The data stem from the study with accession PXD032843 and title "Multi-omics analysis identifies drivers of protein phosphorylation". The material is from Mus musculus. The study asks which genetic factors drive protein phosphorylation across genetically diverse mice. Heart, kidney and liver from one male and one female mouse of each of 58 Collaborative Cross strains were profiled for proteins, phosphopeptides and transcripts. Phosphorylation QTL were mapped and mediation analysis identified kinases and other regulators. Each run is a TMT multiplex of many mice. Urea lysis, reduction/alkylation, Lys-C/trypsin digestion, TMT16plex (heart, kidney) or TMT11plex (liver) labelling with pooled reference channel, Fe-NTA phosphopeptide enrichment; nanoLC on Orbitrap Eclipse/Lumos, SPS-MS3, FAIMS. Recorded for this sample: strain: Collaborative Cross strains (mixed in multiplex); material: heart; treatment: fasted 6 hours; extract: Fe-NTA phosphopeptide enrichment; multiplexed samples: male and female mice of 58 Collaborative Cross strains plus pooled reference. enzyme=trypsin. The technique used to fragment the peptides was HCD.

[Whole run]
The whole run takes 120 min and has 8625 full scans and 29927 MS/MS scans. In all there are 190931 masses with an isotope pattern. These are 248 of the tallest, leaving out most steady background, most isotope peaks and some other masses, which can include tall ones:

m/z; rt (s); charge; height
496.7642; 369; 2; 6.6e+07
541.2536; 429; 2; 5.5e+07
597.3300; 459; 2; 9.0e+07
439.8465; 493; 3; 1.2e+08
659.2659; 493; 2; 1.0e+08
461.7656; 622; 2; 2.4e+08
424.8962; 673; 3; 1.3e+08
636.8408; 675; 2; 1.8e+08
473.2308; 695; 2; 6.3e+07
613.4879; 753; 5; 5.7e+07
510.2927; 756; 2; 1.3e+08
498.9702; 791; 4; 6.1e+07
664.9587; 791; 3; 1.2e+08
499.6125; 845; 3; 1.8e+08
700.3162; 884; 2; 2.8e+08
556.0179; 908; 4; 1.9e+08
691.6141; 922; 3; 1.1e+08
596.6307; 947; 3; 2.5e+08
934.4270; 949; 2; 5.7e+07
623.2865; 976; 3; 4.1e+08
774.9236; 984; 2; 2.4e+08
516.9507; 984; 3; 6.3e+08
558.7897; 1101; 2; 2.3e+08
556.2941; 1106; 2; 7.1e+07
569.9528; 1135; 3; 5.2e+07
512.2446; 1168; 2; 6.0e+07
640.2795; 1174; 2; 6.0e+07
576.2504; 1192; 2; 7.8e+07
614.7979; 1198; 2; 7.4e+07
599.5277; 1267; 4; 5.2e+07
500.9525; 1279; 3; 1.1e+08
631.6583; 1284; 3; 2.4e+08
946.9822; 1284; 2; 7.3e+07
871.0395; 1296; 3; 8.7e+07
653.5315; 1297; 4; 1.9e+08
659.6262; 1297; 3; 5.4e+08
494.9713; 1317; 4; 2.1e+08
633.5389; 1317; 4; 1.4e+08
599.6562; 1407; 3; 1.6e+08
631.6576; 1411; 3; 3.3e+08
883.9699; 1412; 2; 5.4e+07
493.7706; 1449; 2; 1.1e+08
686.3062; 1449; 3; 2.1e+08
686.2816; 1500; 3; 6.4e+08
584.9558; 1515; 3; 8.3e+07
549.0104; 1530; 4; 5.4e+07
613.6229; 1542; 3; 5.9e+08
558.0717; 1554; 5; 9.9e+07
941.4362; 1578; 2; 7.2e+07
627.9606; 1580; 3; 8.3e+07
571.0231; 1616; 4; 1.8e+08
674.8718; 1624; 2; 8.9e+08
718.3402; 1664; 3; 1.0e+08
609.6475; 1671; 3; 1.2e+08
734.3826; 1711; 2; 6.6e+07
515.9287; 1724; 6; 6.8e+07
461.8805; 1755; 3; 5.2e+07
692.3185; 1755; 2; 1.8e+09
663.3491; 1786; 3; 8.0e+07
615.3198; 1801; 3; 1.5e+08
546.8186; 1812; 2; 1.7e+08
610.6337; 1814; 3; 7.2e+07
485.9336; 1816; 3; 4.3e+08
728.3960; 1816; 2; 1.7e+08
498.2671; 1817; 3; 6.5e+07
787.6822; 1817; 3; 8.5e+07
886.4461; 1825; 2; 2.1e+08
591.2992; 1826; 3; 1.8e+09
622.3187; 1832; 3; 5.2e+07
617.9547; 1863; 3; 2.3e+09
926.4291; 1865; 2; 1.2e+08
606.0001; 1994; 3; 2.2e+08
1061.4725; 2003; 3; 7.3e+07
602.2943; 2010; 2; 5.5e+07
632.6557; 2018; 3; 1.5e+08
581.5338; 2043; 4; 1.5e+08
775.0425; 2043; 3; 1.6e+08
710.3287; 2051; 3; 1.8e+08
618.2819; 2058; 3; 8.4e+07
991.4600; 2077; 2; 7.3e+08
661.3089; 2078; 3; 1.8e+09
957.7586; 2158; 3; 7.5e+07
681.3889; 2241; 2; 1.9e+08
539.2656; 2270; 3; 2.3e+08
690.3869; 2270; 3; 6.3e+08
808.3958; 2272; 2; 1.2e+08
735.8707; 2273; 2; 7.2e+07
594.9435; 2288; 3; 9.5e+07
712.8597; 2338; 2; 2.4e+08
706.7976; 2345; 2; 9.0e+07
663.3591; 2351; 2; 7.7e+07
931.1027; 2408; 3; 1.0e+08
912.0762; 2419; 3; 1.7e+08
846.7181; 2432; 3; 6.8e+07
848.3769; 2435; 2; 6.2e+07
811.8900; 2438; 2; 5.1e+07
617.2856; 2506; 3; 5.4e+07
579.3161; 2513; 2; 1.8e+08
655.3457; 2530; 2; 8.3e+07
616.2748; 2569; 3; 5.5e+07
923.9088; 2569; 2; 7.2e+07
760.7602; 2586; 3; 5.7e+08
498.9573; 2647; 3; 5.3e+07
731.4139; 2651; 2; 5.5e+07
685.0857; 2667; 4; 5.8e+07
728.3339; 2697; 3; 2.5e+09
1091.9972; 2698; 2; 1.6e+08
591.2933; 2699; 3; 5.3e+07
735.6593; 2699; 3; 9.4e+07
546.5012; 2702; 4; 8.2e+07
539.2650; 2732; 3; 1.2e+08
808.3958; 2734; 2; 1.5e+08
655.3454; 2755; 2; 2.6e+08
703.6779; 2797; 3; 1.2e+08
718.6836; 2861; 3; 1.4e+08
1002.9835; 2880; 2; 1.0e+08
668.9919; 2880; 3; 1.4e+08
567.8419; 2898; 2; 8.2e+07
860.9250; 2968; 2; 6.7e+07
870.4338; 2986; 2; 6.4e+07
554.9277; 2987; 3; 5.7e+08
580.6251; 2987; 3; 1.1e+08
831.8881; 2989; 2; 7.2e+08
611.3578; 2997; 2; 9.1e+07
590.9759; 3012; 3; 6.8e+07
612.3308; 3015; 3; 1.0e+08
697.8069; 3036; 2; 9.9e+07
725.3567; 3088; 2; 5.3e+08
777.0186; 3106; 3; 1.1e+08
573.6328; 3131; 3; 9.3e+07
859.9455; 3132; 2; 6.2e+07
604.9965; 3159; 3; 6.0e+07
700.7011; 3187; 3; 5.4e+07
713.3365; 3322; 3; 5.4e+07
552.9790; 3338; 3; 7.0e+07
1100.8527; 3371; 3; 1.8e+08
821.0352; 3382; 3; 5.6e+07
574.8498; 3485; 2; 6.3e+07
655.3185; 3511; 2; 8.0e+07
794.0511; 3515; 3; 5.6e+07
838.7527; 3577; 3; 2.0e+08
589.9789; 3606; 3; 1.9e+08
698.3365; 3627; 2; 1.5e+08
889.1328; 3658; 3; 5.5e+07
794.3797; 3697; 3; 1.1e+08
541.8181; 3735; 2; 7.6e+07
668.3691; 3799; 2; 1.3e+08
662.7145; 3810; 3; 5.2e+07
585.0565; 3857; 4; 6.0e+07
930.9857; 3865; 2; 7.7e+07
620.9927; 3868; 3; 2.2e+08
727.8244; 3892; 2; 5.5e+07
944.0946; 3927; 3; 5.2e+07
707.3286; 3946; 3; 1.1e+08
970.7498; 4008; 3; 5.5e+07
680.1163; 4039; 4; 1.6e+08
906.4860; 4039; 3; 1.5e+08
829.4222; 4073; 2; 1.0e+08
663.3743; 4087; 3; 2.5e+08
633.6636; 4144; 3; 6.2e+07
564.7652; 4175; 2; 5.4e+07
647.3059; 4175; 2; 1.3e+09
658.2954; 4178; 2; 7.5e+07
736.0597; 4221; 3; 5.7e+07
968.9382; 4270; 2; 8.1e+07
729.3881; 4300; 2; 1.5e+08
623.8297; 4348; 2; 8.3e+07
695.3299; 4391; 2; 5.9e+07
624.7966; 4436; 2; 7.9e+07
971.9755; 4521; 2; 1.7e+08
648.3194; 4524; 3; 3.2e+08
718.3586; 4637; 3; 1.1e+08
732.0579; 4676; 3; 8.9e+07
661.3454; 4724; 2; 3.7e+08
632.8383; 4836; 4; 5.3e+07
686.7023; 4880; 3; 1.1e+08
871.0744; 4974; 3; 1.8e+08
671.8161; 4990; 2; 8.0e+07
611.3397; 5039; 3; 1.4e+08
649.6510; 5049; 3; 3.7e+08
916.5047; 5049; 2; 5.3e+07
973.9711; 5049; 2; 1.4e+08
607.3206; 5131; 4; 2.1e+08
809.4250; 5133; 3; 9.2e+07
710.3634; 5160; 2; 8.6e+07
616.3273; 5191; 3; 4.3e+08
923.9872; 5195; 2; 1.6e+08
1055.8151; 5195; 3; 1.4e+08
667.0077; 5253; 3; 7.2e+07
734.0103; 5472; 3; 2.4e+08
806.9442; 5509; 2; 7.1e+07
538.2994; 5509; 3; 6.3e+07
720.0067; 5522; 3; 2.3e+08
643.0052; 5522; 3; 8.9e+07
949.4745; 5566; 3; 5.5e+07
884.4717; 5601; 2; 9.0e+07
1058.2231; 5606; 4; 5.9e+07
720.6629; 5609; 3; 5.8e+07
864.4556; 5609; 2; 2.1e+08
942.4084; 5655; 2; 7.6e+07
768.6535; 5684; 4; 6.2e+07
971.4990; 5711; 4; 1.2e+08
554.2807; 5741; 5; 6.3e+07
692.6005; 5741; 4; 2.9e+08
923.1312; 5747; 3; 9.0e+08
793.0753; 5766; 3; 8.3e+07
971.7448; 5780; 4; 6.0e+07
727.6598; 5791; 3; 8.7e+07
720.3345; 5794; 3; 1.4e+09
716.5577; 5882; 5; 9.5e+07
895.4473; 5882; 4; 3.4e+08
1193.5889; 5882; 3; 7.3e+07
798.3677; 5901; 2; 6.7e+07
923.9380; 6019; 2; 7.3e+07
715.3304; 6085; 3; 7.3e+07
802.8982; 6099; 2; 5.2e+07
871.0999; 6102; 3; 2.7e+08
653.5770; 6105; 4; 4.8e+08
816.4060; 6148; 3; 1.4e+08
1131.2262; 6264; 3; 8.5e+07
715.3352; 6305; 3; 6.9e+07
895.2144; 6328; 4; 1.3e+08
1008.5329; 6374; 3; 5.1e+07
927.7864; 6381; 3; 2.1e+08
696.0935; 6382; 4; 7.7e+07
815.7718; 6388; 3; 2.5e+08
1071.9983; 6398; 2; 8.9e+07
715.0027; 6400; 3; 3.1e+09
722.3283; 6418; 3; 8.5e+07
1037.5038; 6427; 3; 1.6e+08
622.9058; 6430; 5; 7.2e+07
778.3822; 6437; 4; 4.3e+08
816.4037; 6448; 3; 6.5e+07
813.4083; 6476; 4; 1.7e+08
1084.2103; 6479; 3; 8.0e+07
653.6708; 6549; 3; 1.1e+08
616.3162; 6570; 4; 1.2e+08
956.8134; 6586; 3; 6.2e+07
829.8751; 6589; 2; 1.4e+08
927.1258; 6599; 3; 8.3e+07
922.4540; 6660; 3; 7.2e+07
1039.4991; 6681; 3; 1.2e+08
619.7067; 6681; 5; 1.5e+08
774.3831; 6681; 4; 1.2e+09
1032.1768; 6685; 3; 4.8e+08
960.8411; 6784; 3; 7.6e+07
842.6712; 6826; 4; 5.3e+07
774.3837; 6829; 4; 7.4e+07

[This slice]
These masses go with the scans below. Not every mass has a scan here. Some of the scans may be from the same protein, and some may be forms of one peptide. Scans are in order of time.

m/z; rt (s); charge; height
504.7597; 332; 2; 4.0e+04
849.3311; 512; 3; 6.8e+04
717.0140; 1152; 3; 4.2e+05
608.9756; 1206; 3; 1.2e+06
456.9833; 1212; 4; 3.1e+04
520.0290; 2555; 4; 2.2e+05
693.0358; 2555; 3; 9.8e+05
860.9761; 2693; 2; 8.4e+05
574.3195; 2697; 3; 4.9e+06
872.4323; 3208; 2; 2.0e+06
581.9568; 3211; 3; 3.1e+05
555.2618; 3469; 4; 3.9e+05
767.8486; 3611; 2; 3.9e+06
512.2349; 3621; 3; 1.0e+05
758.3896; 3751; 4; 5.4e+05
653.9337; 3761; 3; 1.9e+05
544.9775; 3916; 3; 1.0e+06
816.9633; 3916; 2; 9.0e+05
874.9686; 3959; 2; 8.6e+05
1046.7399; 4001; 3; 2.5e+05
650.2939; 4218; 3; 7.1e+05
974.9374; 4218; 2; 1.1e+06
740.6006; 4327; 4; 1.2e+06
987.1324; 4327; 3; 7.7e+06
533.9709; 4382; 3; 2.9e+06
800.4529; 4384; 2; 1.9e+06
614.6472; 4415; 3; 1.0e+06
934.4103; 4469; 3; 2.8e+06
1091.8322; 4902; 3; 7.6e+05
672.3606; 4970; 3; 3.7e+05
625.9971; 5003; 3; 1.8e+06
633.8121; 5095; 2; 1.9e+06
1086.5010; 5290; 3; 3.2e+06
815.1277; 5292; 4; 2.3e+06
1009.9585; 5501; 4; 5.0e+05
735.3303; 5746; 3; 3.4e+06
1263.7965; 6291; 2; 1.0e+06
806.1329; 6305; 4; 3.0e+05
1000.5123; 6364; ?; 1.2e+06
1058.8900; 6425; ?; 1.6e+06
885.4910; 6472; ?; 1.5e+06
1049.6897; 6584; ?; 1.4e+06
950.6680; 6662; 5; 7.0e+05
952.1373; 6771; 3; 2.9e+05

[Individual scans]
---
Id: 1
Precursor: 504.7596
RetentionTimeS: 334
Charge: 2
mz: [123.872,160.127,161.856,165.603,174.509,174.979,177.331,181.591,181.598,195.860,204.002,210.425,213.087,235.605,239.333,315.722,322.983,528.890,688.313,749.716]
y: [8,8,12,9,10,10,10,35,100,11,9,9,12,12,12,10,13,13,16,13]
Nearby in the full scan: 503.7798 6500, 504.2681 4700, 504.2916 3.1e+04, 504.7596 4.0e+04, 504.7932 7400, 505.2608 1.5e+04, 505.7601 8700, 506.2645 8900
Putative peptide: no reliable match

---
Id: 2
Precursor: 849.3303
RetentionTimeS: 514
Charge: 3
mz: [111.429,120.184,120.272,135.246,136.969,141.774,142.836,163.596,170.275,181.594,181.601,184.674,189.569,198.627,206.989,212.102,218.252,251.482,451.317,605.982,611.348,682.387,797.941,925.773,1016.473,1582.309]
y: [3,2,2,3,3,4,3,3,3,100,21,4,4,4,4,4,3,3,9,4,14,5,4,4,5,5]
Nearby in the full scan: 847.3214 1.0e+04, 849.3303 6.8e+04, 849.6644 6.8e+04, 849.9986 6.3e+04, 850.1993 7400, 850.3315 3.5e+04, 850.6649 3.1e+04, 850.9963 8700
Putative peptide: unknown

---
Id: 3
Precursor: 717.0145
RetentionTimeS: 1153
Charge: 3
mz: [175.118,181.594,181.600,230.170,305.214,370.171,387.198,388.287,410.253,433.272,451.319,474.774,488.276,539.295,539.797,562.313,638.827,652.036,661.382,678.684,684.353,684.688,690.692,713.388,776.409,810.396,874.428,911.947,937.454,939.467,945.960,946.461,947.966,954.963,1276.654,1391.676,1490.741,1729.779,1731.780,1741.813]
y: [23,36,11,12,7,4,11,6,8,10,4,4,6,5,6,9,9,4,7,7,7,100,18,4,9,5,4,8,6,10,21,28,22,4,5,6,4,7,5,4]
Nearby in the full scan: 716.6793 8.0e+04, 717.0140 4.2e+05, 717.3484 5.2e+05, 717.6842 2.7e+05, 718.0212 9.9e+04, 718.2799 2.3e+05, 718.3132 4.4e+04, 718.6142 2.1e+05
Putative peptide: (+304.21)-QEVDS(+79.97)EEEK(+304.21)PDR [secure]
From: Cysteine-rich protein 2-binding protein (Kat14, Q8CID0)
Fragment ions: 175.118 = y1, 305.214 = intact tag, 370.171 = y3-NH3, 387.198 = y3, 410.253 = y4^2, 433.272 = b1, 474.774 = y5^2, 539.295 = y6^2, 539.797 = y6^2 M+1, 562.313 = b2, 661.382 = b3, 684.353 = p-H3PO4^3, 776.409 = b4

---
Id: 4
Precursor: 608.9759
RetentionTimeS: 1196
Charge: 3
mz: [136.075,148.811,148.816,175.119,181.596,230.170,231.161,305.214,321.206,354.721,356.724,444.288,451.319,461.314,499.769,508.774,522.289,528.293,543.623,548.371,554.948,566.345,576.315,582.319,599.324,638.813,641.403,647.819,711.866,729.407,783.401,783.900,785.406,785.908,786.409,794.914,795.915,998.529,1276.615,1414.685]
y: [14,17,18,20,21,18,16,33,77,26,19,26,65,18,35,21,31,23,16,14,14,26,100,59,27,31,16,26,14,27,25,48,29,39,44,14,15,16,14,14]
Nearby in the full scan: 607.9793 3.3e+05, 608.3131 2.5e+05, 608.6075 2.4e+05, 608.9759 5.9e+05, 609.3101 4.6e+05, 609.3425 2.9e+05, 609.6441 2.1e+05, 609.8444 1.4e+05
Putative peptide: (+304.21)-RPT(+79.97)ANGDYDK(+304.21) [secure]
From: Claudin-5 (Cldn5, O54942)
Fragment ions: 136.075 = imm(Y), 231.161 = b1^2, 305.214 = intact tag, 321.206 = b3-H3PO4^2, 356.724 = b4-H3PO4^2, 451.319 = y1, 461.314 = b1, 499.769 = b7-H3PO4^2, 566.345 = y2, 576.315 = p-H3PO4^3, 638.813 = b9-H3PO4^2, 641.403 = b3-H3PO4, 729.407 = y3, 998.529 = b7-H3PO4, 1276.615 = b9-H3PO4

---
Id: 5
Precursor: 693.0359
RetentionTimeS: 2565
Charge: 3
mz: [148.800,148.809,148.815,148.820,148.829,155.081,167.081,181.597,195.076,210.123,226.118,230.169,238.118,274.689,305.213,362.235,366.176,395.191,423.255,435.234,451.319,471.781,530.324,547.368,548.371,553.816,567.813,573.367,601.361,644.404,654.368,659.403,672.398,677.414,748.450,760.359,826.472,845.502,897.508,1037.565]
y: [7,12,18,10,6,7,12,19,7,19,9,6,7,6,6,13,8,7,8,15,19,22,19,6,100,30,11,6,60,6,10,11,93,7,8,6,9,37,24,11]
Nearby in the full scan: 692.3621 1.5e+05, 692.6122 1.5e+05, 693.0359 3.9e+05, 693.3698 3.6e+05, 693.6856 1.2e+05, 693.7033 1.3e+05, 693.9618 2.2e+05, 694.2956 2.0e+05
Putative peptide: (+304.21)-GPAAAPGAAS(+79.97)PPAEPK(+304.21) [secure]
From: Ubiquilin-2 (Ubqln2, Q9QZM0)
Fragment ions: 155.081 = int. PG, 226.118 = int. APG, 274.689 = y2^2, 305.213 = intact tag, 362.235 = b1, 395.191 = int. PPAE, 423.255 = y5^2, 451.319 = y1, 471.781 = y6^2, 530.324 = b3, 548.371 = y2, 573.367 = a4, 601.361 = b4, 644.404 = a5, 654.368 = y11-H3PO4^2, 659.403 = y3-H2O, 672.398 = b5, 677.414 = y3, 748.450 = y4, 826.472 = b7, 845.502 = y5, 897.508 = b8, 1037.565 = b10-H3PO4

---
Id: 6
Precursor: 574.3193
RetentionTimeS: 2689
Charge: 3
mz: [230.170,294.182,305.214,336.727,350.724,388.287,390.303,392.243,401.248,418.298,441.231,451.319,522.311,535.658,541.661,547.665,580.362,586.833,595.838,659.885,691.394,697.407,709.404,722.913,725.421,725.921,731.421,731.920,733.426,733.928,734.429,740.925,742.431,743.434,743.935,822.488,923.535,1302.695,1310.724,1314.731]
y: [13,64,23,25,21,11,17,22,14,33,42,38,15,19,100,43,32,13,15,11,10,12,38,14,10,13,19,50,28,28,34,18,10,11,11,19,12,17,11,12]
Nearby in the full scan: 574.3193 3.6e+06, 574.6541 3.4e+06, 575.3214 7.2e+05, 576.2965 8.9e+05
Putative peptide: (+304.21)-RGS(+79.97)LTLEEK(+304.21) [secure]
From: SCY1-like protein 2 (Scyl2, Q8CFE4)
Fragment ions: 294.182 = b3-H3PO4^2, 305.214 = intact tag, 350.724 = b4-H3PO4^2, 401.248 = b5-H3PO4^2, 441.231 = b5-H2O^2, 451.319 = y1, 522.311 = b7-H3PO4^2, 541.661 = p-H3PO4^3, 580.362 = y2, 586.833 = b8-H3PO4^2, 691.394 = y3-H2O, 709.404 = y3, 822.488 = y4, 923.535 = y5

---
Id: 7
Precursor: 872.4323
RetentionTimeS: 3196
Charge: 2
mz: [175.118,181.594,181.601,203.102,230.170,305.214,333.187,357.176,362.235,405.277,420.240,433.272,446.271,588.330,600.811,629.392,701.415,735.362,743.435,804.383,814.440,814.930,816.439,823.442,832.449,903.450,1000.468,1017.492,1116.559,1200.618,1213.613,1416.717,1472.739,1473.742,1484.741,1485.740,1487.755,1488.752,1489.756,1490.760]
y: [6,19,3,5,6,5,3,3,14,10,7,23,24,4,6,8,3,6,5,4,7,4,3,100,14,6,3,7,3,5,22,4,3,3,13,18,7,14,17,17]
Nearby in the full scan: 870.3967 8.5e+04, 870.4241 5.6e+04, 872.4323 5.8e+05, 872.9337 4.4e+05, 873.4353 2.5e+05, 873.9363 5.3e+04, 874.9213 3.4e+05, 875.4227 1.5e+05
Putative peptide: (+304.21)-GAPVNVS(+79.97)SSDLTGR [probable]
From: Casein kinase I isoform delta (Csnk1d, Q9DC28)
Fragment ions: 175.118 = y1, 305.214 = intact tag, 333.187 = y3, 362.235 = b1, 405.277 = a2, 433.272 = b2, 446.271 = y4, 629.392 = b4, 735.362 = y7, 743.435 = b5, 804.383 = y8-H3PO4, 823.442 = p-H3PO4^2, 903.450 = y9-H3PO4, 1017.492 = y10-H3PO4, 1116.559 = y11-H3PO4, 1200.618 = b10-H3PO4, 1213.613 = y12-H3PO4

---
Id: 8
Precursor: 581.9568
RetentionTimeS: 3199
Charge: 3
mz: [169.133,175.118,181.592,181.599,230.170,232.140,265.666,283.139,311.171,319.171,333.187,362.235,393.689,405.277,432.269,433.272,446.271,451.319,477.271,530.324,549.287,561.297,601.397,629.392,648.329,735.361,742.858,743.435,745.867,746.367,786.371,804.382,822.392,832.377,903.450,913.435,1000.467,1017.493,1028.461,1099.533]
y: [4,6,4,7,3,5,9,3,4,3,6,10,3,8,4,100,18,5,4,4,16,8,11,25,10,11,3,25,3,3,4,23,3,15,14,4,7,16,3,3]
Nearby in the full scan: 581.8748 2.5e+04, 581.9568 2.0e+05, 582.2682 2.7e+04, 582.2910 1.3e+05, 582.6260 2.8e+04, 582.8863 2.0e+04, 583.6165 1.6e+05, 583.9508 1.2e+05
The same neutral mass as scan 7, in a different charge state and at about the same time. The peaks in common include that scan's b1, b2, b4, b5, y1, y3, y4 and y7.
Putative peptide: (+304.21)-GAPVNVS(+79.97)SSDLTGR [probable]
From: Casein kinase I isoform delta (Csnk1d, Q9DC28)
Fragment ions: 175.118 = y1, 232.140 = y2, 311.171 = int. PVN, 333.187 = y3, 362.235 = b1, 405.277 = a2, 433.272 = b2, 446.271 = y4, 530.324 = b3, 561.297 = y5, 601.397 = a4, 629.392 = b4, 648.329 = y6, 735.361 = y7, 743.435 = b5, 804.382 = y8-H3PO4, 903.450 = y9-H3PO4, 1017.493 = y10-H3PO4

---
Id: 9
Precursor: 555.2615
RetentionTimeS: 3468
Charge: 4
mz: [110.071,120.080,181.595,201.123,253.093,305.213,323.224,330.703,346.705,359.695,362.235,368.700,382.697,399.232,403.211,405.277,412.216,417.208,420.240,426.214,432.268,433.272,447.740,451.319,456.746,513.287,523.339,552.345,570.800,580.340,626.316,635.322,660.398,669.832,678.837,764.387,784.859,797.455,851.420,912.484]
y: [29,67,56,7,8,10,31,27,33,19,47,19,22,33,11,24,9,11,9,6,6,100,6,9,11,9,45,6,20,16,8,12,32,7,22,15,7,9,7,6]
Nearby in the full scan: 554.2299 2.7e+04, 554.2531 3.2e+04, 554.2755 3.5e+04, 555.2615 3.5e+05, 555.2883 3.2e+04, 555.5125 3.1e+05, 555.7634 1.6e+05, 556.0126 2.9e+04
Putative peptide: unidentified

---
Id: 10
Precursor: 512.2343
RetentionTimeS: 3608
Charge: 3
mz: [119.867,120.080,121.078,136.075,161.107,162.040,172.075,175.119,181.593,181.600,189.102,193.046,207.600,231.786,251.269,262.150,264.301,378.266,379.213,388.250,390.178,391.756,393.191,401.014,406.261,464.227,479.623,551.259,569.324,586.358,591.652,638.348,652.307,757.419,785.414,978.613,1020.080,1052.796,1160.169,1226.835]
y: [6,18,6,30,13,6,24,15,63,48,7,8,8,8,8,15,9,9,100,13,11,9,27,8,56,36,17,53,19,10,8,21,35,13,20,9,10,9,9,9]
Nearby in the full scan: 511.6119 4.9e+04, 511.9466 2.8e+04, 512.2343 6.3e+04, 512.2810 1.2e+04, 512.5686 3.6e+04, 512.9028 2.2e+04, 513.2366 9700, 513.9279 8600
Putative peptide: (+304.21)-TYS(+79.97)FTSAMSR [secure]
From: Ral GTPase-activating protein subunit alpha-2 (Ralgapa2, A3KGS3)
Fragment ions: 120.080 = imm(F), 136.075 = imm(Y), 175.119 = y1, 262.150 = y2, 378.266 = a1, 393.191 = y3, 406.261 = b1, 464.227 = y4, 551.259 = y5, 569.324 = b2, 638.348 = b3-H3PO4, 652.307 = y6, 785.414 = b4-H3PO4

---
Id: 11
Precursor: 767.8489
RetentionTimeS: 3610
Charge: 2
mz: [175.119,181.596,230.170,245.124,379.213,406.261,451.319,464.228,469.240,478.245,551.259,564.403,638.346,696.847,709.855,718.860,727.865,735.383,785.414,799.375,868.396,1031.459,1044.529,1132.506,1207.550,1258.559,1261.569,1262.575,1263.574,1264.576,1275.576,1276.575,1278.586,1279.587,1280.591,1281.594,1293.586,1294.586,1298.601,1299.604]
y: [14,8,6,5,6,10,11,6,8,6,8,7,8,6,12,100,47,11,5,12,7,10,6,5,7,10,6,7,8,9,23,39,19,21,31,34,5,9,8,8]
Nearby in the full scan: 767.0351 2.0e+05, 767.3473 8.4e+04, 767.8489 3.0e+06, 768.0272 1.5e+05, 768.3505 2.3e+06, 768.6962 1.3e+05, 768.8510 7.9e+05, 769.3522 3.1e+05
Same neutral mass as scan 10, at another charge and at about the same time. The peaks in common include scan 10's b1, y1, y4 and y5.
Putative peptide: (+304.21)-TYS(+79.97)FTSAMSR [secure]
From: Ral GTPase-activating protein subunit alpha-2 (Ralgapa2, A3KGS3)
Fragment ions: 175.119 = y1, 245.124 = y2-NH3, 406.261 = b1, 464.228 = y4, 551.259 = y5, 638.346 = b3-H3PO4, 718.860 = p-H3PO4^2, 785.414 = b4-H3PO4, 799.375 = y7, 868.396 = y8-H3PO4, 1031.459 = y9-H3PO4, 1044.529 = b7-H3PO4

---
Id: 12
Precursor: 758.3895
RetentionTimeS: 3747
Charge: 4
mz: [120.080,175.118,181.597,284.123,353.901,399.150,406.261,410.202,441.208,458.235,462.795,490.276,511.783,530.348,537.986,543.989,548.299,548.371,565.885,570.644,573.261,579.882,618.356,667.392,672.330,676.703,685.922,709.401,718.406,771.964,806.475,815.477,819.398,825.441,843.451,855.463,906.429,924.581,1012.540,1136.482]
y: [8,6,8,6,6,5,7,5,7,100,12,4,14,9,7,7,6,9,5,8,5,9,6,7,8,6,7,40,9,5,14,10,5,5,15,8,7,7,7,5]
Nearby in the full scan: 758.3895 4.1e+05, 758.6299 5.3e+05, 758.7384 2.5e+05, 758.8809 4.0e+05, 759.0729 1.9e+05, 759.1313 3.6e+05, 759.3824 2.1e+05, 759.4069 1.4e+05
Putative peptide: unidentified

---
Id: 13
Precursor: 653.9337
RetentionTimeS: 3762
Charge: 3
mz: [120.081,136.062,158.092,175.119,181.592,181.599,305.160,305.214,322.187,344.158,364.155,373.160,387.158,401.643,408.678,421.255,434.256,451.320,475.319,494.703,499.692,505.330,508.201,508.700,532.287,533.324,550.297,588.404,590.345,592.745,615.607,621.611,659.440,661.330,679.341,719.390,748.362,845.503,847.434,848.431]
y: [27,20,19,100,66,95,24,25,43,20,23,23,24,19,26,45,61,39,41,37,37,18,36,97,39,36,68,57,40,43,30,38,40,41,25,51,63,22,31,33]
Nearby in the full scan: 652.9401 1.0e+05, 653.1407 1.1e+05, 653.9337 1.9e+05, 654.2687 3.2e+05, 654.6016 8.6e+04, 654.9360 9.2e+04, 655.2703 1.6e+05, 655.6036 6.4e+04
Putative peptide: none found

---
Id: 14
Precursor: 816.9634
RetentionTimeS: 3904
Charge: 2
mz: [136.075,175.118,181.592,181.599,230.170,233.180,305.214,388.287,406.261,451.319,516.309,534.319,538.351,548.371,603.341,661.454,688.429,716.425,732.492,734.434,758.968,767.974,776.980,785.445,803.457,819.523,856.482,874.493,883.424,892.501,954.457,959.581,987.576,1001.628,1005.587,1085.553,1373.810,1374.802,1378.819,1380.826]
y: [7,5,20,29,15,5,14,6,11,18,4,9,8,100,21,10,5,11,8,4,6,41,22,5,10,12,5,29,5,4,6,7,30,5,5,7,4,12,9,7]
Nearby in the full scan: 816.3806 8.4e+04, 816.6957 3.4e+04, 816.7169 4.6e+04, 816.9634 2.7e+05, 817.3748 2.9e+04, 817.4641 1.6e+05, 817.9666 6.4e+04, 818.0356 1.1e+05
Putative peptide: (+304.21)-TQS(+79.97)LSALPK(+304.21) [secure]
From: Protein capicua homolog (Cic, Q924A2)
Fragment ions: 305.214 = intact tag, 406.261 = b1, 451.319 = y1, 516.309 = b2-H2O, 534.319 = b2, 548.371 = y2, 603.341 = b3-H3PO4, 661.454 = y3, 716.425 = b4-H3PO4, 732.492 = y4, 767.974 = p-H3PO4^2, 803.457 = b5-H3PO4, 819.523 = y5, 874.493 = b6-H3PO4, 883.424 = b5-H2O, 954.457 = b6-H2O, 987.576 = b7-H3PO4, 1001.628 = y7-H3PO4, 1085.553 = b7

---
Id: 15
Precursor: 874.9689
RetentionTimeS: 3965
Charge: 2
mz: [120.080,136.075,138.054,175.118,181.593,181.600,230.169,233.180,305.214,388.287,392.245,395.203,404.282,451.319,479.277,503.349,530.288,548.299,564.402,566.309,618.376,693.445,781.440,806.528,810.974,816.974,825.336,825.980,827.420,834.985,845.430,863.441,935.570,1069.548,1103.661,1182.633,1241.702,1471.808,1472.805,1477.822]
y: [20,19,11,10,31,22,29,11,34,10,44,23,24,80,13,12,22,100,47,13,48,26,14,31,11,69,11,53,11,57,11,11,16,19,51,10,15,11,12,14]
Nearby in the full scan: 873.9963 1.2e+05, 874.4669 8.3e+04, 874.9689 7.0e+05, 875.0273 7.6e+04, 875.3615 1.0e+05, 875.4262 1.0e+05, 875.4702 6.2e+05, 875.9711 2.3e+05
Putative peptide: (+304.21)-SSS(+79.97)PAELELK(+304.21) [secure]
From: Ral GTPase-activating protein subunit alpha-2 (Ralgapa2, A3KGS3)
Fragment ions: 305.214 = intact tag, 392.245 = b1, 451.319 = y1, 479.277 = b2, 548.299 = b3-H3PO4, 564.402 = y2, 693.445 = y3, 806.528 = y4, 825.980 = p-H3PO4^2, 845.430 = b6-H3PO4, 935.570 = y5, 1103.661 = y7

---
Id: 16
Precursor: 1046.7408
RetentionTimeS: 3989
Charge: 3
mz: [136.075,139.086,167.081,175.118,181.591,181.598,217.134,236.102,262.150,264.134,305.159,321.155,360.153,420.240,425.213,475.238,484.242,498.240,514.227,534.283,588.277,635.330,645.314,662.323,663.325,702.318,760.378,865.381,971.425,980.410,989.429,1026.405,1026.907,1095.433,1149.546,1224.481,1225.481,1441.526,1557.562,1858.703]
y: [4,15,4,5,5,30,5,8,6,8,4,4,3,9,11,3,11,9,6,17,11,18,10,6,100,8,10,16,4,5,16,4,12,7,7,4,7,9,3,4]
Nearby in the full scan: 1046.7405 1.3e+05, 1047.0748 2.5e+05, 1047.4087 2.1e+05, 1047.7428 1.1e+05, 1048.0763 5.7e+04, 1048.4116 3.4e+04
Putative peptide: (+304.21)-DGGEPC(+57.02)S(+79.97)PPGPFDGC(+57.02)EDDYNYYSR [secure]
From: Vesicular acetylcholine transporter (Slc18a3, O35304)
Fragment ions: 136.075 = imm(Y), 175.118 = y1, 262.150 = y2, 360.153 = int. PFD, 420.240 = b1, 425.213 = y3, 514.227 = int. PGPFD, 534.283 = b3, 588.277 = y4, 635.330 = a4, 645.314 = b4-H2O, 663.325 = b4, 702.318 = y5, 760.378 = b5, 865.381 = y6, 980.410 = y7, 989.429 = b7-H3PO4, 1026.405 = y17^2, 1095.433 = y8, 1224.481 = y9, 1441.526 = y11

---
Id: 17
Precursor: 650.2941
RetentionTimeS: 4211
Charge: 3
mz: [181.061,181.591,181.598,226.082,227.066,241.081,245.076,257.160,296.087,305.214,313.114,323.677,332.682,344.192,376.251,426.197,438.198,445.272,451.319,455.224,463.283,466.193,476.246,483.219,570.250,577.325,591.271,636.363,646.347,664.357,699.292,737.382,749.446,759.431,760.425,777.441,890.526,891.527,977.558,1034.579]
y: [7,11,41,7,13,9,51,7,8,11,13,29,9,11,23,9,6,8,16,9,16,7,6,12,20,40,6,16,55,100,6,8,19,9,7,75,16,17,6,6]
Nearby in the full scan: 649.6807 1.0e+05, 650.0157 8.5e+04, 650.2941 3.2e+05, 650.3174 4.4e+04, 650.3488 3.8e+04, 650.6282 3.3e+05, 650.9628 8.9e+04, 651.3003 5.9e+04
Putative peptide: (+304.21)-ASNSLISGLS(+79.97)QDEED [secure]
From: Exopolyphosphatase PRUNE1 (Prune1, Q8BIW1)
Fragment ions: 245.076 = y2-H2O, 305.214 = intact tag, 376.251 = b1, 445.272 = b2-H2O, 463.283 = b2, 577.325 = b3, 636.363 = a4, 646.347 = b4-H2O, 664.357 = b4, 749.446 = a5, 759.431 = b5-H2O, 777.441 = b5, 890.526 = b6, 891.527 = b6 M+1, 977.558 = b7, 1034.579 = b8

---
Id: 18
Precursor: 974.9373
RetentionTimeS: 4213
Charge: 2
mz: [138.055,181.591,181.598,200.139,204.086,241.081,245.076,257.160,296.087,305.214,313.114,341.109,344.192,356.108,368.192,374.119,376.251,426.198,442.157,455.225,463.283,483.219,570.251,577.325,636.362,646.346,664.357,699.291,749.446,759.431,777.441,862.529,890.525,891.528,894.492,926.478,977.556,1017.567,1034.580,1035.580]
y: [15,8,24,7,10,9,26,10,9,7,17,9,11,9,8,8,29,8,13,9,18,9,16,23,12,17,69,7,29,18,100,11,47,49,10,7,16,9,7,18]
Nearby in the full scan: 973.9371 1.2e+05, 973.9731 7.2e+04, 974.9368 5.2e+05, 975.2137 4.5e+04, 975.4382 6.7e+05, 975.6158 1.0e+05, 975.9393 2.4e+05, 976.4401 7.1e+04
The same neutral mass as scan 17, at another charge and at about the same time. Recurring here: scan 17's b1, b2, b3, b4, b5, b6, b7 and b8.
Putative peptide: (+304.21)-ASNSLISGLS(+79.97)QDEED [secure]
From: Exopolyphosphatase PRUNE1 (Prune1, Q8BIW1)
Fragment ions: 245.076 = y2-H2O, 305.214 = intact tag, 374.119 = y3-H2O, 376.251 = b1, 463.283 = b2, 577.325 = b3, 636.362 = a4, 646.346 = b4-H2O, 664.357 = b4, 749.446 = a5, 759.431 = b5-H2O, 777.441 = b5, 862.529 = a6, 890.525 = b6, 891.528 = b6 M+1, 977.556 = b7, 1034.580 = b8

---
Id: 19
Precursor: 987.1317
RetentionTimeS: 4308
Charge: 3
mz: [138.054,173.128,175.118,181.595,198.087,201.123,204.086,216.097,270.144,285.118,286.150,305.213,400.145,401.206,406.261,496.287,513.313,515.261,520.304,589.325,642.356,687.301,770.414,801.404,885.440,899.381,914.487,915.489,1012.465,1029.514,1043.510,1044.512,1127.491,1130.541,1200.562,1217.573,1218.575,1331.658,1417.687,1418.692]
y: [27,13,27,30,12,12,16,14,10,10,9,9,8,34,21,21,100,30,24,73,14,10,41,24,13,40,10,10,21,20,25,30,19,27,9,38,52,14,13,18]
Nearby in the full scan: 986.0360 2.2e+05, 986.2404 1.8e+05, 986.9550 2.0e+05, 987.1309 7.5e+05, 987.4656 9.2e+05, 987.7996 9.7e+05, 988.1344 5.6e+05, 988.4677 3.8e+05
Putative peptide: (+304.21)-TNS(+79.97)PDLDSQSLSLSSGTDQEPLQR [secure]
From: Actin-binding LIM protein 2 (Ablim2, Q8BL65)
Fragment ions: 173.128 = int. SL-CO, 175.118 = y1, 198.087 = int. SQ-H2O, 201.123 = int. SL, 216.097 = int. SQ, 286.150 = y2-NH3, 305.213 = intact tag, 406.261 = b1, 496.287 = y4-NH3, 513.313 = y4, 520.304 = b2, 589.325 = b3-H3PO4, 642.356 = y5, 687.301 = b3, 770.414 = y6, 801.404 = b5-H3PO4, 885.440 = y7, 899.381 = b5, 914.487 = b6-H3PO4, 915.489 = b6-H3PO4 M+1, 1012.465 = b6, 1029.514 = b7-H3PO4, 1043.510 = y9, 1044.512 = y9 M+1, 1127.491 = b7, 1130.541 = y10, 1217.573 = y11, 1218.575 = y11 M+1, 1417.687 = y13, 1418.692 = y13 M+1

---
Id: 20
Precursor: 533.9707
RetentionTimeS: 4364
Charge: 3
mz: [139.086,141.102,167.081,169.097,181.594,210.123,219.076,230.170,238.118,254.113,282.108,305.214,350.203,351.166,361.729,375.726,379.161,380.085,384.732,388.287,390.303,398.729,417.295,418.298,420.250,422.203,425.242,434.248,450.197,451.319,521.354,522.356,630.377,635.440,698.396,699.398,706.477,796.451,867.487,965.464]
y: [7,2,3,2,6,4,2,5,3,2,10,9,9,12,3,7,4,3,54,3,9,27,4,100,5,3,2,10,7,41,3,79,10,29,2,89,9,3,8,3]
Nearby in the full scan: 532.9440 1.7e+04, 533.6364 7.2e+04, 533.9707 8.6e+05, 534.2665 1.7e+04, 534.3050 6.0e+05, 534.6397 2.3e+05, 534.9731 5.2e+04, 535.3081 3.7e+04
Putative peptide: (+304.21)-LPDS(+79.97)PALAK(+304.21) [secure]
From: Stromal interaction molecule 1 (Stim1, P70302)
Fragment ions: 141.102 = int. PA-CO, 169.097 = int. PA, 305.214 = intact tag, 380.085 = int. PDS(+79.97), 390.303 = a1, 418.298 = b1, 451.319 = y1, 522.356 = y2, 630.377 = b3, 635.440 = y3, 699.398 = b4-H3PO4, 706.477 = y4, 796.451 = b5-H3PO4, 867.487 = b6-H3PO4, 965.464 = b6

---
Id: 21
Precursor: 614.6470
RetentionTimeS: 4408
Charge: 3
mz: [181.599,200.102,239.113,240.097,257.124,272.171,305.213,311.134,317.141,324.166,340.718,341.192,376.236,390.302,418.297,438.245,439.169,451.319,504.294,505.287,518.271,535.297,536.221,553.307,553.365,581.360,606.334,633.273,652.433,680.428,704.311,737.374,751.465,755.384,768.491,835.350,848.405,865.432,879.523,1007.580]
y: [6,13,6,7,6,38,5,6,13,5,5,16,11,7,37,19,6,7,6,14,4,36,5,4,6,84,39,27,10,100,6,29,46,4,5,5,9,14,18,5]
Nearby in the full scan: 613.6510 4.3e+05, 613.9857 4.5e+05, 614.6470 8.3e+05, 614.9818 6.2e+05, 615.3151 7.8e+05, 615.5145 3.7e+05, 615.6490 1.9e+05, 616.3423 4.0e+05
Putative peptide: (+304.21)-LYVAQQMAPPS(+79.97)PR [secure]
From: RNA-binding motif, single-stranded-interacting protein 2 (Rbms2, Q8VC70)
Fragment ions: 200.102 = int. AQ, 257.124 = int. QQ, 272.171 = y2, 305.213 = intact tag, 317.141 = y5^2, 341.192 = y3-H3PO4, 390.302 = a1, 418.297 = b1, 438.245 = y4-H3PO4, 439.169 = y3, 535.297 = y5-H3PO4, 536.221 = y4, 553.365 = a2, 581.360 = b2, 606.334 = y6-H3PO4, 633.273 = y5, 652.433 = a3, 680.428 = b3, 704.311 = y6, 737.374 = y7-H3PO4, 751.465 = b4, 835.350 = y7, 865.432 = y8-H3PO4, 879.523 = b5, 1007.580 = b6

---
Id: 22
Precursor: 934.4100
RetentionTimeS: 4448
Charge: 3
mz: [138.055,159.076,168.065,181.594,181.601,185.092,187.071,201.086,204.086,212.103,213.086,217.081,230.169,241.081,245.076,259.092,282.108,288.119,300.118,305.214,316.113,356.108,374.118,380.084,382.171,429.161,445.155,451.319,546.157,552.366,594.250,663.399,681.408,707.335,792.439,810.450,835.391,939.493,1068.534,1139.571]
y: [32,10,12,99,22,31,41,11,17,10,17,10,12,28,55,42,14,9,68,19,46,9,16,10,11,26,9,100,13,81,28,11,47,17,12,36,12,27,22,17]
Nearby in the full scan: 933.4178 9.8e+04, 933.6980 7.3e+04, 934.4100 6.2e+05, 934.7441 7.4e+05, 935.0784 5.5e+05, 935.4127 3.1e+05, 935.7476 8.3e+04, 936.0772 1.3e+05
Putative peptide: (+42.01)-AADEEPDS(+79.97)PSGALQTAAEEEETK(+304.21) [favoured]; alternatively (+42.01)-AADEEPDSPS(+79.97)GALQTAAEEEETK(+304.21) [outside chance]; alternatively (+42.01)-AADEEPDSPSGALQT(+79.97)AAEEEETK(+304.21) [outside chance]
From: Probable ATP-dependent RNA helicase DDX47 (Ddx47, Q9CWX9)
Fragment ions, assuming the first: 159.076 = int. AD-CO, 185.092 = b2, 187.071 = int. AD, 201.086 = int. AE, 213.086 = int. PD, 217.081 = int. DE-CO, 241.081 = int. EE-H2O, 245.076 = int. DE, 259.092 = int. EE, 282.108 = b3-H2O, 300.118 = b3, 305.214 = intact tag, 316.113 = int. ADE, 356.108 = int. DEE-H2O, 374.118 = int. DEE, 380.084 = int. PDS(+79.97), 429.161 = b4, 445.155 = int. ADEE, 451.319 = y1, 552.366 = y2, 663.399 = y3-H2O, 681.408 = y3, 792.439 = y4-H2O, 810.450 = y4, 939.493 = y5, 1068.534 = y6, 1139.571 = y7

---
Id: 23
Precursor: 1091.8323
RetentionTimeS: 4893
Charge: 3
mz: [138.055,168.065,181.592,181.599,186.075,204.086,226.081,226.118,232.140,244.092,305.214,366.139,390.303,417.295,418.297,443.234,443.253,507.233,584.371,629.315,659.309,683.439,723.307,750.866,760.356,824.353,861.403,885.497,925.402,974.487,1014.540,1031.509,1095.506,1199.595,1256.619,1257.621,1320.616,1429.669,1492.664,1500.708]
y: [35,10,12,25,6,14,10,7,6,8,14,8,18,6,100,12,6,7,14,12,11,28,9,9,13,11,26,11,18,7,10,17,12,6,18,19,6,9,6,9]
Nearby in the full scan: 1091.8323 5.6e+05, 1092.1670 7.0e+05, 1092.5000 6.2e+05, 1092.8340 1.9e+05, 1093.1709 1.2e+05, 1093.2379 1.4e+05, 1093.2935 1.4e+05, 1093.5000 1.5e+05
Putative peptide: (+304.21)-LPS(+79.97)VSDENENQLAGDGPAGLTTSEGAM(+15.99)GR [probable]; alternatively (+304.21)-LPSVS(+79.97)DENENQLAGDGPAGLTTSEGAM(+15.99)GR [outside chance]
From: Consortin (Cnst, Q8CBC4)
Fragment ions, assuming the first: 226.081 = int. EN-H2O, 226.118 = int. GPA, 232.140 = y2, 244.092 = int. EN, 305.214 = intact tag, 390.303 = a1, 418.297 = b1, 443.234 = y5-CH4SO, 507.233 = y5, 584.371 = b3-H3PO4, 659.309 = y7-CH4SO, 683.439 = b4-H3PO4, 723.307 = y7, 760.356 = y8-CH4SO, 824.353 = y8, 861.403 = y9-CH4SO, 885.497 = b6-H3PO4, 925.402 = y9, 974.487 = y10-CH4SO, 1014.540 = b7-H3PO4, 1031.509 = y11-CH4SO, 1095.506 = y11, 1199.595 = y13-CH4SO, 1256.619 = y14-CH4SO, 1257.621 = b9-H3PO4, 1320.616 = y14, 1492.664 = y16

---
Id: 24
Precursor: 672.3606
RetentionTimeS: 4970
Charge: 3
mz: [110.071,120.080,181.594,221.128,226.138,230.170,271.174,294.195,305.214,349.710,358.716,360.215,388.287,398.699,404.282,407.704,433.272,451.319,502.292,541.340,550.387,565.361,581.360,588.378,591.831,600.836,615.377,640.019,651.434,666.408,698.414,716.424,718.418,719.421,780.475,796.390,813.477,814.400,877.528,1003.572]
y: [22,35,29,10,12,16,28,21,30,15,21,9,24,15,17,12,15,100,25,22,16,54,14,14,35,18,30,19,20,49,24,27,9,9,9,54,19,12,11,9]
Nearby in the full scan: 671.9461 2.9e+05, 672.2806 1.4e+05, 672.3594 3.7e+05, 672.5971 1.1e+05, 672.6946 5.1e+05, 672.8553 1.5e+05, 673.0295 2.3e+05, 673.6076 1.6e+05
Putative peptide: (+304.21)-QS(+79.97)LTLSSTFTNK(+304.21) [secure]
From: High affinity choline transporter 1 (Slc5a7, Q8BGY9)
Fragment ions: 120.080 = imm(F), 305.214 = intact tag, 433.272 = b1, 451.319 = y1, 502.292 = b2-H3PO4, 565.361 = y2, 615.377 = b3-H3PO4, 666.408 = y3, 716.424 = b4-H3PO4, 796.390 = b4-H2O, 813.477 = y4, 814.400 = b4, 1003.572 = b7-H3PO4

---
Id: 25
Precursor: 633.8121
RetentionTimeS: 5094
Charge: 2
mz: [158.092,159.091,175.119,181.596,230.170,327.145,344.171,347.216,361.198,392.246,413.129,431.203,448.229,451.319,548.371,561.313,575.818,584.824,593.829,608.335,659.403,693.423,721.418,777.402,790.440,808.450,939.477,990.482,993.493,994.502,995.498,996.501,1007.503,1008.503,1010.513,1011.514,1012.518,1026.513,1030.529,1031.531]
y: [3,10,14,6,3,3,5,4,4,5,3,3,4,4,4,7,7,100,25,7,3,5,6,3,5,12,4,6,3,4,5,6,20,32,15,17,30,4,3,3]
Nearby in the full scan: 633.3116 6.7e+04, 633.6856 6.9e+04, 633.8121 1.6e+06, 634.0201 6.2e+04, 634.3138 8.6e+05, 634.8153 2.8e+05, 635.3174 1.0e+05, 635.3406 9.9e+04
Putative peptide: (+304.21)-SFS(+79.97)LSWR [secure]
From: Ral GTPase-activating protein subunit alpha-2 (Ralgapa2, A3KGS3)
Fragment ions: 158.092 = y1-NH3, 159.091 = imm(W), 175.119 = y1, 344.171 = y2-NH3, 361.198 = y2, 392.246 = b1, 431.203 = y3-NH3, 448.229 = y3, 561.313 = y4, 584.824 = p-H3PO4^2, 608.335 = b3-H3PO4, 721.418 = b4-H3PO4, 777.402 = y6-H3PO4, 808.450 = b5-H3PO4

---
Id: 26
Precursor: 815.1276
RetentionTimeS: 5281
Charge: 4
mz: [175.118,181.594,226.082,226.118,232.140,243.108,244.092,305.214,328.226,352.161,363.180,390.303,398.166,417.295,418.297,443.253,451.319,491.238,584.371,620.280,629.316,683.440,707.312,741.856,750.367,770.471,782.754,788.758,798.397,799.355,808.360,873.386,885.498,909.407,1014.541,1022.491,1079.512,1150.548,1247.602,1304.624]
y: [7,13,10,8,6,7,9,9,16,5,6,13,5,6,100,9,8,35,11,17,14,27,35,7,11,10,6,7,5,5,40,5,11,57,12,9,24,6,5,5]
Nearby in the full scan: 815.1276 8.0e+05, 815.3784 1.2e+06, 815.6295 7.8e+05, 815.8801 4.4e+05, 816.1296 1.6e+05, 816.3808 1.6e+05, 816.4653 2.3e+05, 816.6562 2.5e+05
Compared with scan 23, this peptide measures about 15.99 Da lighter. Recurring here: scan 23's b1 and y2. Moved by the same mass: that scan's y5 to 491.238, y7 to 707.312, y8 to 808.360, y9 to 909.407, y11 to 1079.512.
Putative peptide: (+304.21)-LPS(+79.97)VSDENENQLAGDGPAGLTTSEGAMGR [probable]; alternatively (+304.21)-LPSVS(+79.97)DENENQLAGDGPAGLTTSEGAMGR [outside chance]
From: Consortin (Cnst, Q8CBC4)
Fragment ions, assuming the first: 175.118 = y1, 226.082 = int. EN-H2O, 226.118 = int. GPA, 232.140 = y2, 243.108 = int. NQ, 244.092 = int. EN, 305.214 = intact tag, 363.180 = y3, 390.303 = a1, 418.297 = b1, 491.238 = y5, 584.371 = b3-H3PO4, 620.280 = y6, 683.440 = b4-H3PO4, 707.312 = y7, 770.471 = b5-H3PO4, 808.360 = y8, 885.498 = b6-H3PO4, 909.407 = y9, 1014.541 = b7-H3PO4, 1022.491 = y10, 1079.512 = y11, 1150.548 = y12, 1247.602 = y13, 1304.624 = y14

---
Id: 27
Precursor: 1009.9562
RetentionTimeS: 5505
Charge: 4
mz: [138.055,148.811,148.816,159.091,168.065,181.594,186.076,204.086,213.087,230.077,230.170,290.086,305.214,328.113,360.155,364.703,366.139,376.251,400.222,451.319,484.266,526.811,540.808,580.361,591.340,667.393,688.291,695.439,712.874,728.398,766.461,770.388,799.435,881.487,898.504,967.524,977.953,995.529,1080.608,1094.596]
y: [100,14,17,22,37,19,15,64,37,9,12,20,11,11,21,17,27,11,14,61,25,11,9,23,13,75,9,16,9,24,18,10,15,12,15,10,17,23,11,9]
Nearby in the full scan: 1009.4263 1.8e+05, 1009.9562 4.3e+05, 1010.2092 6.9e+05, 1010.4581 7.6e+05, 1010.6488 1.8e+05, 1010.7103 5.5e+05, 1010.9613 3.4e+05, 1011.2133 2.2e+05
Putative peptide: (+304.21)-ASAGHAVS(+79.97)ITQDDGGADDWETDPDFVNDVSEK(+304.21) [secure]
From: Src substrate cortactin (Cttn, Q60598)
Fragment ions: 159.091 = imm(W), 213.087 = int. DP, 230.077 = int. ND, 305.214 = intact tag, 328.113 = int. DPD, 360.155 = int. PDF, 364.703 = b5^2, 376.251 = b1, 400.222 = b6^2, 451.319 = y1, 484.266 = b8-H3PO4^2, 540.808 = b9-H3PO4^2, 580.361 = y2, 591.340 = b4, 667.393 = y3, 688.291 = int. PDFVND, 712.874 = b12-H3PO4^2, 728.398 = b5, 766.461 = y4, 770.388 = b13-H3PO4^2, 799.435 = b6, 881.487 = y5, 898.504 = b7, 967.524 = b8-H3PO4, 977.953 = b18-H3PO4^2, 995.529 = y6, 1080.608 = b9-H3PO4, 1094.596 = y7

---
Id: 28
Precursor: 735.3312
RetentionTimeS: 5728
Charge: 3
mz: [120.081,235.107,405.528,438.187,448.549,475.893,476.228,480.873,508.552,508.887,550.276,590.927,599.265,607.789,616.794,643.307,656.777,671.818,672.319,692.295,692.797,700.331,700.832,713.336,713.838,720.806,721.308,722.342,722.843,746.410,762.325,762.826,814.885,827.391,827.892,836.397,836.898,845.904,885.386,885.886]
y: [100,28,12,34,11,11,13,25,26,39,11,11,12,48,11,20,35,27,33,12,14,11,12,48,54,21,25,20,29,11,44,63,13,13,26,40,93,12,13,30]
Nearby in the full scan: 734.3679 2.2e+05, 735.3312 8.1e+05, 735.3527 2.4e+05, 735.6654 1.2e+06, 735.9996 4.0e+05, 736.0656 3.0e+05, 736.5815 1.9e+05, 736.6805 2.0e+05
Putative peptide: no confident match

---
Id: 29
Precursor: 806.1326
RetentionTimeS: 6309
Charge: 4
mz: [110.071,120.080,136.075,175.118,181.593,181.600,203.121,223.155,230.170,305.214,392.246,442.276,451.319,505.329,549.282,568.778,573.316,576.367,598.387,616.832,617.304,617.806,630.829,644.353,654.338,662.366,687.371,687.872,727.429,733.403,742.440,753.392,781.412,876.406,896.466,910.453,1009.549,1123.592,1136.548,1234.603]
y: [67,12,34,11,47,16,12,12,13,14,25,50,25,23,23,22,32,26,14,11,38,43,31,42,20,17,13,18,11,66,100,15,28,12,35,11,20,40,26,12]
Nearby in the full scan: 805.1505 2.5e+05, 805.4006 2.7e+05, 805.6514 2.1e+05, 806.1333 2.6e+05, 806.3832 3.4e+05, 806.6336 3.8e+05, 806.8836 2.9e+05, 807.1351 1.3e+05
Putative peptide: (+304.21)-EDLAYLNHIMVSMS(+79.97)PPEEHAMPIGR [favoured]; alternatively (+304.21)-EDLAYLNHIMVS(+79.97)MSPPEEHAMPIGR [outside chance]
From: Transcription factor ETV6 (Etv6, P97360)
Fragment ions, assuming the first: 110.071 = imm(H), 136.075 = imm(Y), 175.118 = y1, 305.214 = intact tag, 442.276 = y4, 549.282 = b2, 568.778 = y10^2, 573.316 = y5, 617.304 = y11^2, 617.806 = y11^2 M+1, 630.829 = b8^2, 644.353 = y6, 662.366 = b3, 687.371 = b9^2, 687.872 = b9^2 M+1, 733.403 = b4, 781.412 = y7, 896.466 = b5, 910.453 = y8, 1009.549 = b6, 1123.592 = b7, 1136.548 = y10

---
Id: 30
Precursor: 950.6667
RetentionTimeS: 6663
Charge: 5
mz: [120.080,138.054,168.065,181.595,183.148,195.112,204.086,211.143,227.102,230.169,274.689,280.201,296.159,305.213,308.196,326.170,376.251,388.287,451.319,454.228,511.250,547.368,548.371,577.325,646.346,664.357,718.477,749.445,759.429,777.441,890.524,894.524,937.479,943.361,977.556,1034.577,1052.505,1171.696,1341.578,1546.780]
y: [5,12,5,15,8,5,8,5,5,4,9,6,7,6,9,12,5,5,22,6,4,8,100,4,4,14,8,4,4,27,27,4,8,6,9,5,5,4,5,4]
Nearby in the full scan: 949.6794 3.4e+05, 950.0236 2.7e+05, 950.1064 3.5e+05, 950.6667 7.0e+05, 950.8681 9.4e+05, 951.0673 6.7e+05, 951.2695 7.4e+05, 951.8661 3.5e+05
Putative peptide: (+304.21)-ASNSLISGLSQDEEDPPLPPT(+79.97)PMNSLVDEC(+57.02)PLDQGLPK(+304.21) [uncertain]; alternatively (+304.21)-ASNSLISGLSQDEEDPPLPPTPMNS(+79.97)LVDEC(+57.02)PLDQGLPK(+304.21) [outside chance]; alternatively (+304.21)-ASNSLISGLS(+79.97)QDEEDPPLPPTPMNSLVDEC(+57.02)PLDQGLPK(+304.21) [outside chance]
From: Exopolyphosphatase PRUNE1 (Prune1, Q8BIW1)
Fragment ions, assuming the first: 183.148 = int. PL-CO, 195.112 = int. PP, 211.143 = int. PL, 274.689 = y2^2, 305.213 = intact tag, 308.196 = int. PPL, 326.170 = int. PLD, 376.251 = b1, 451.319 = y1, 454.228 = int. PLDQ, 511.250 = int. PLDQG, 548.371 = y2, 577.325 = b3, 646.346 = b4-H2O, 664.357 = b4, 718.477 = y4, 749.445 = a5, 759.429 = b5-H2O, 777.441 = b5, 890.524 = b6, 977.556 = b7, 1034.577 = b8, 1171.696 = y8

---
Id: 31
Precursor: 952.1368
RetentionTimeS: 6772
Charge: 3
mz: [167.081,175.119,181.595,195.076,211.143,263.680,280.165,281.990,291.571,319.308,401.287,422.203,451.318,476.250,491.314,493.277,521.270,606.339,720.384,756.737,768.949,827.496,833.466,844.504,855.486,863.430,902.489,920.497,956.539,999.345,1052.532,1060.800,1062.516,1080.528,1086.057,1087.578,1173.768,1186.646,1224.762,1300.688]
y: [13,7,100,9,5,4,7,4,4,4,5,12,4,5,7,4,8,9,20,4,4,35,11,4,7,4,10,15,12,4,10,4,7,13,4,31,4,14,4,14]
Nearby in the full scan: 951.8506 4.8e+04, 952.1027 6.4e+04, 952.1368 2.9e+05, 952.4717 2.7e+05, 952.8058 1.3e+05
Putative peptide: (+304.21)-SVDNLSC(+57.02)PS(+79.97)PLNVMEPVTELIR [secure]
From: Protein ITPRID2 (Itprid2, Q922B9)
Fragment ions: 175.119 = y1, 211.143 = int. PL, 401.287 = y3, 491.314 = b2, 606.339 = b3, 720.384 = b4, 827.496 = y7, 833.466 = b5, 902.489 = b6-H2O, 920.497 = b6, 956.539 = y8, 1052.532 = a7, 1062.516 = b7-H2O, 1080.528 = b7, 1087.578 = y9, 1186.646 = y10, 1300.688 = y11

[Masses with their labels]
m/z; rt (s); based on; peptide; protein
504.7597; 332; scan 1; unlabelled; -
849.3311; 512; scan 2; unlabelled; -
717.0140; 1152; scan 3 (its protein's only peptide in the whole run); (+304.21)-QEVDS(+79.97)EEEK(+304.21)PDR; Kat14 (rests on one peptide)
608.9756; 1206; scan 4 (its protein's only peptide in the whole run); (+304.21)-RPT(+79.97)ANGDYDK(+304.21); Cldn5 (rests on one peptide)
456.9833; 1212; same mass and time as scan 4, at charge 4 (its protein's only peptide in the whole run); (+304.21)-RPT(+79.97)ANGDYDK(+304.21); Cldn5 (rests on one peptide)
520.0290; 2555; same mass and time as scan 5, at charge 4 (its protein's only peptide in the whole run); (+304.21)-GPAAAPGAAS(+79.97)PPAEPK(+304.21); Ubqln2 (rests on one peptide)
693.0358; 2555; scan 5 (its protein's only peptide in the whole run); (+304.21)-GPAAAPGAAS(+79.97)PPAEPK(+304.21); Ubqln2 (rests on one peptide)
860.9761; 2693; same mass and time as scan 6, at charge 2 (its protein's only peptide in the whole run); (+304.21)-RGS(+79.97)LTLEEK(+304.21); Scyl2 (rests on one peptide)
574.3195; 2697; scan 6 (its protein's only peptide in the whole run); (+304.21)-RGS(+79.97)LTLEEK(+304.21); Scyl2 (rests on one peptide)
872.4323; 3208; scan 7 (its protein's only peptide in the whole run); (+304.21)-GAPVNVS(+79.97)SSDLTGR; Csnk1d (rests on one peptide)
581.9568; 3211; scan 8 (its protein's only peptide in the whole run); (+304.21)-GAPVNVS(+79.97)SSDLTGR; Csnk1d (rests on one peptide)
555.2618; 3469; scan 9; unlabelled; -
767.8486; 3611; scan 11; (+304.21)-TYS(+79.97)FTSAMSR; Ralgapa2
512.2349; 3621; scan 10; (+304.21)-TYS(+79.97)FTSAMSR; Ralgapa2
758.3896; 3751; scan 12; unlabelled; -
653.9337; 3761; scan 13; unlabelled; -
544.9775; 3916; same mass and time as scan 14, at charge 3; (+304.21)-TQS(+79.97)LSALPK(+304.21); Cic
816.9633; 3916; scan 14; (+304.21)-TQS(+79.97)LSALPK(+304.21); Cic
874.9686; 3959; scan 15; (+304.21)-SSS(+79.97)PAELELK(+304.21); Ralgapa2
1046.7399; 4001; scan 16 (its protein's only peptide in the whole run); (+304.21)-DGGEPC(+57.02)S(+79.97)PPGPFDGC(+57.02)EDDYNYYSR; Slc18a3 (rests on one peptide)
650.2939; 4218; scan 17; (+304.21)-ASNSLISGLS(+79.97)QDEED; Prune1
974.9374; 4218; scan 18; (+304.21)-ASNSLISGLS(+79.97)QDEED; Prune1
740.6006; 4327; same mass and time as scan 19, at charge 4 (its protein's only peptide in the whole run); (+304.21)-TNS(+79.97)PDLDSQSLSLSSGTDQEPLQR; Ablim2 (rests on one peptide)
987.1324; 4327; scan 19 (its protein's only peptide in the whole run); (+304.21)-TNS(+79.97)PDLDSQSLSLSSGTDQEPLQR; Ablim2 (rests on one peptide)
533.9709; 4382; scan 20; (+304.21)-LPDS(+79.97)PALAK(+304.21); Stim1
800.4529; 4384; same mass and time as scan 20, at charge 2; (+304.21)-LPDS(+79.97)PALAK(+304.21); Stim1
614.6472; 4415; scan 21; (+304.21)-LYVAQQMAPPS(+79.97)PR; Rbms2
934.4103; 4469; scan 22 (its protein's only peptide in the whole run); (+42.01)-AADEEPDS(+79.97)PSGALQTAAEEEETK(+304.21) (site uncertain); Ddx47 (rests on one peptide)
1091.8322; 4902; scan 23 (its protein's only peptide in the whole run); (+304.21)-LPS(+79.97)VSDENENQLAGDGPAGLTTSEGAM(+15.99)GR (site uncertain); Cnst (rests on one peptide)
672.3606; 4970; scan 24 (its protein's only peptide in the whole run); (+304.21)-QS(+79.97)LTLSSTFTNK(+304.21); Slc5a7 (rests on one peptide)
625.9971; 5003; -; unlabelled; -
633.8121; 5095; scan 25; (+304.21)-SFS(+79.97)LSWR; Ralgapa2
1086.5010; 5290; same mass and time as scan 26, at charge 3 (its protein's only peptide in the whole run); (+304.21)-LPS(+79.97)VSDENENQLAGDGPAGLTTSEGAMGR (site uncertain); Cnst (rests on one peptide)
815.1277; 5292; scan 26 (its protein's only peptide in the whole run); (+304.21)-LPS(+79.97)VSDENENQLAGDGPAGLTTSEGAMGR (site uncertain); Cnst (rests on one peptide)
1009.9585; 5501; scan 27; (+304.21)-ASAGHAVS(+79.97)ITQDDGGADDWETDPDFVNDVSEK(+304.21); Cttn
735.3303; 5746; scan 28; unlabelled; -
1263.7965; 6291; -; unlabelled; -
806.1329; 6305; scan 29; (+304.21)-EDLAYLNHIMVSMS(+79.97)PPEEHAMPIGR (site uncertain); Etv6
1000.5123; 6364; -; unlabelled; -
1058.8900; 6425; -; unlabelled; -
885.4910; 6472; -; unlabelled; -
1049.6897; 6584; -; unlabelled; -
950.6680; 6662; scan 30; (+304.21)-ASNSLISGLSQDEEDPPLPPT(+79.97)PMNSLVDEC(+57.02)PLDQGLPK(+304.21) (site uncertain); Prune1
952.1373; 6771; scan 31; (+304.21)-SVDNLSC(+57.02)PS(+79.97)PLNVMEPVTELIR; Itprid2

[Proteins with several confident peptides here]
- Scans 10, 11, 15 and 25: 3 peptides of Ral GTPase-activating protein subunit alpha-2 (Ralgapa2, A3KGS3). These scans cover residues 484-493, 694-700 and 818-827 of its 1872 residues.
- Scans 17, 18 and 30: 2 peptides of Exopolyphosphatase PRUNE1 (Prune1, Q8BIW1). These scans cover residues 391-428 of its 454 residues.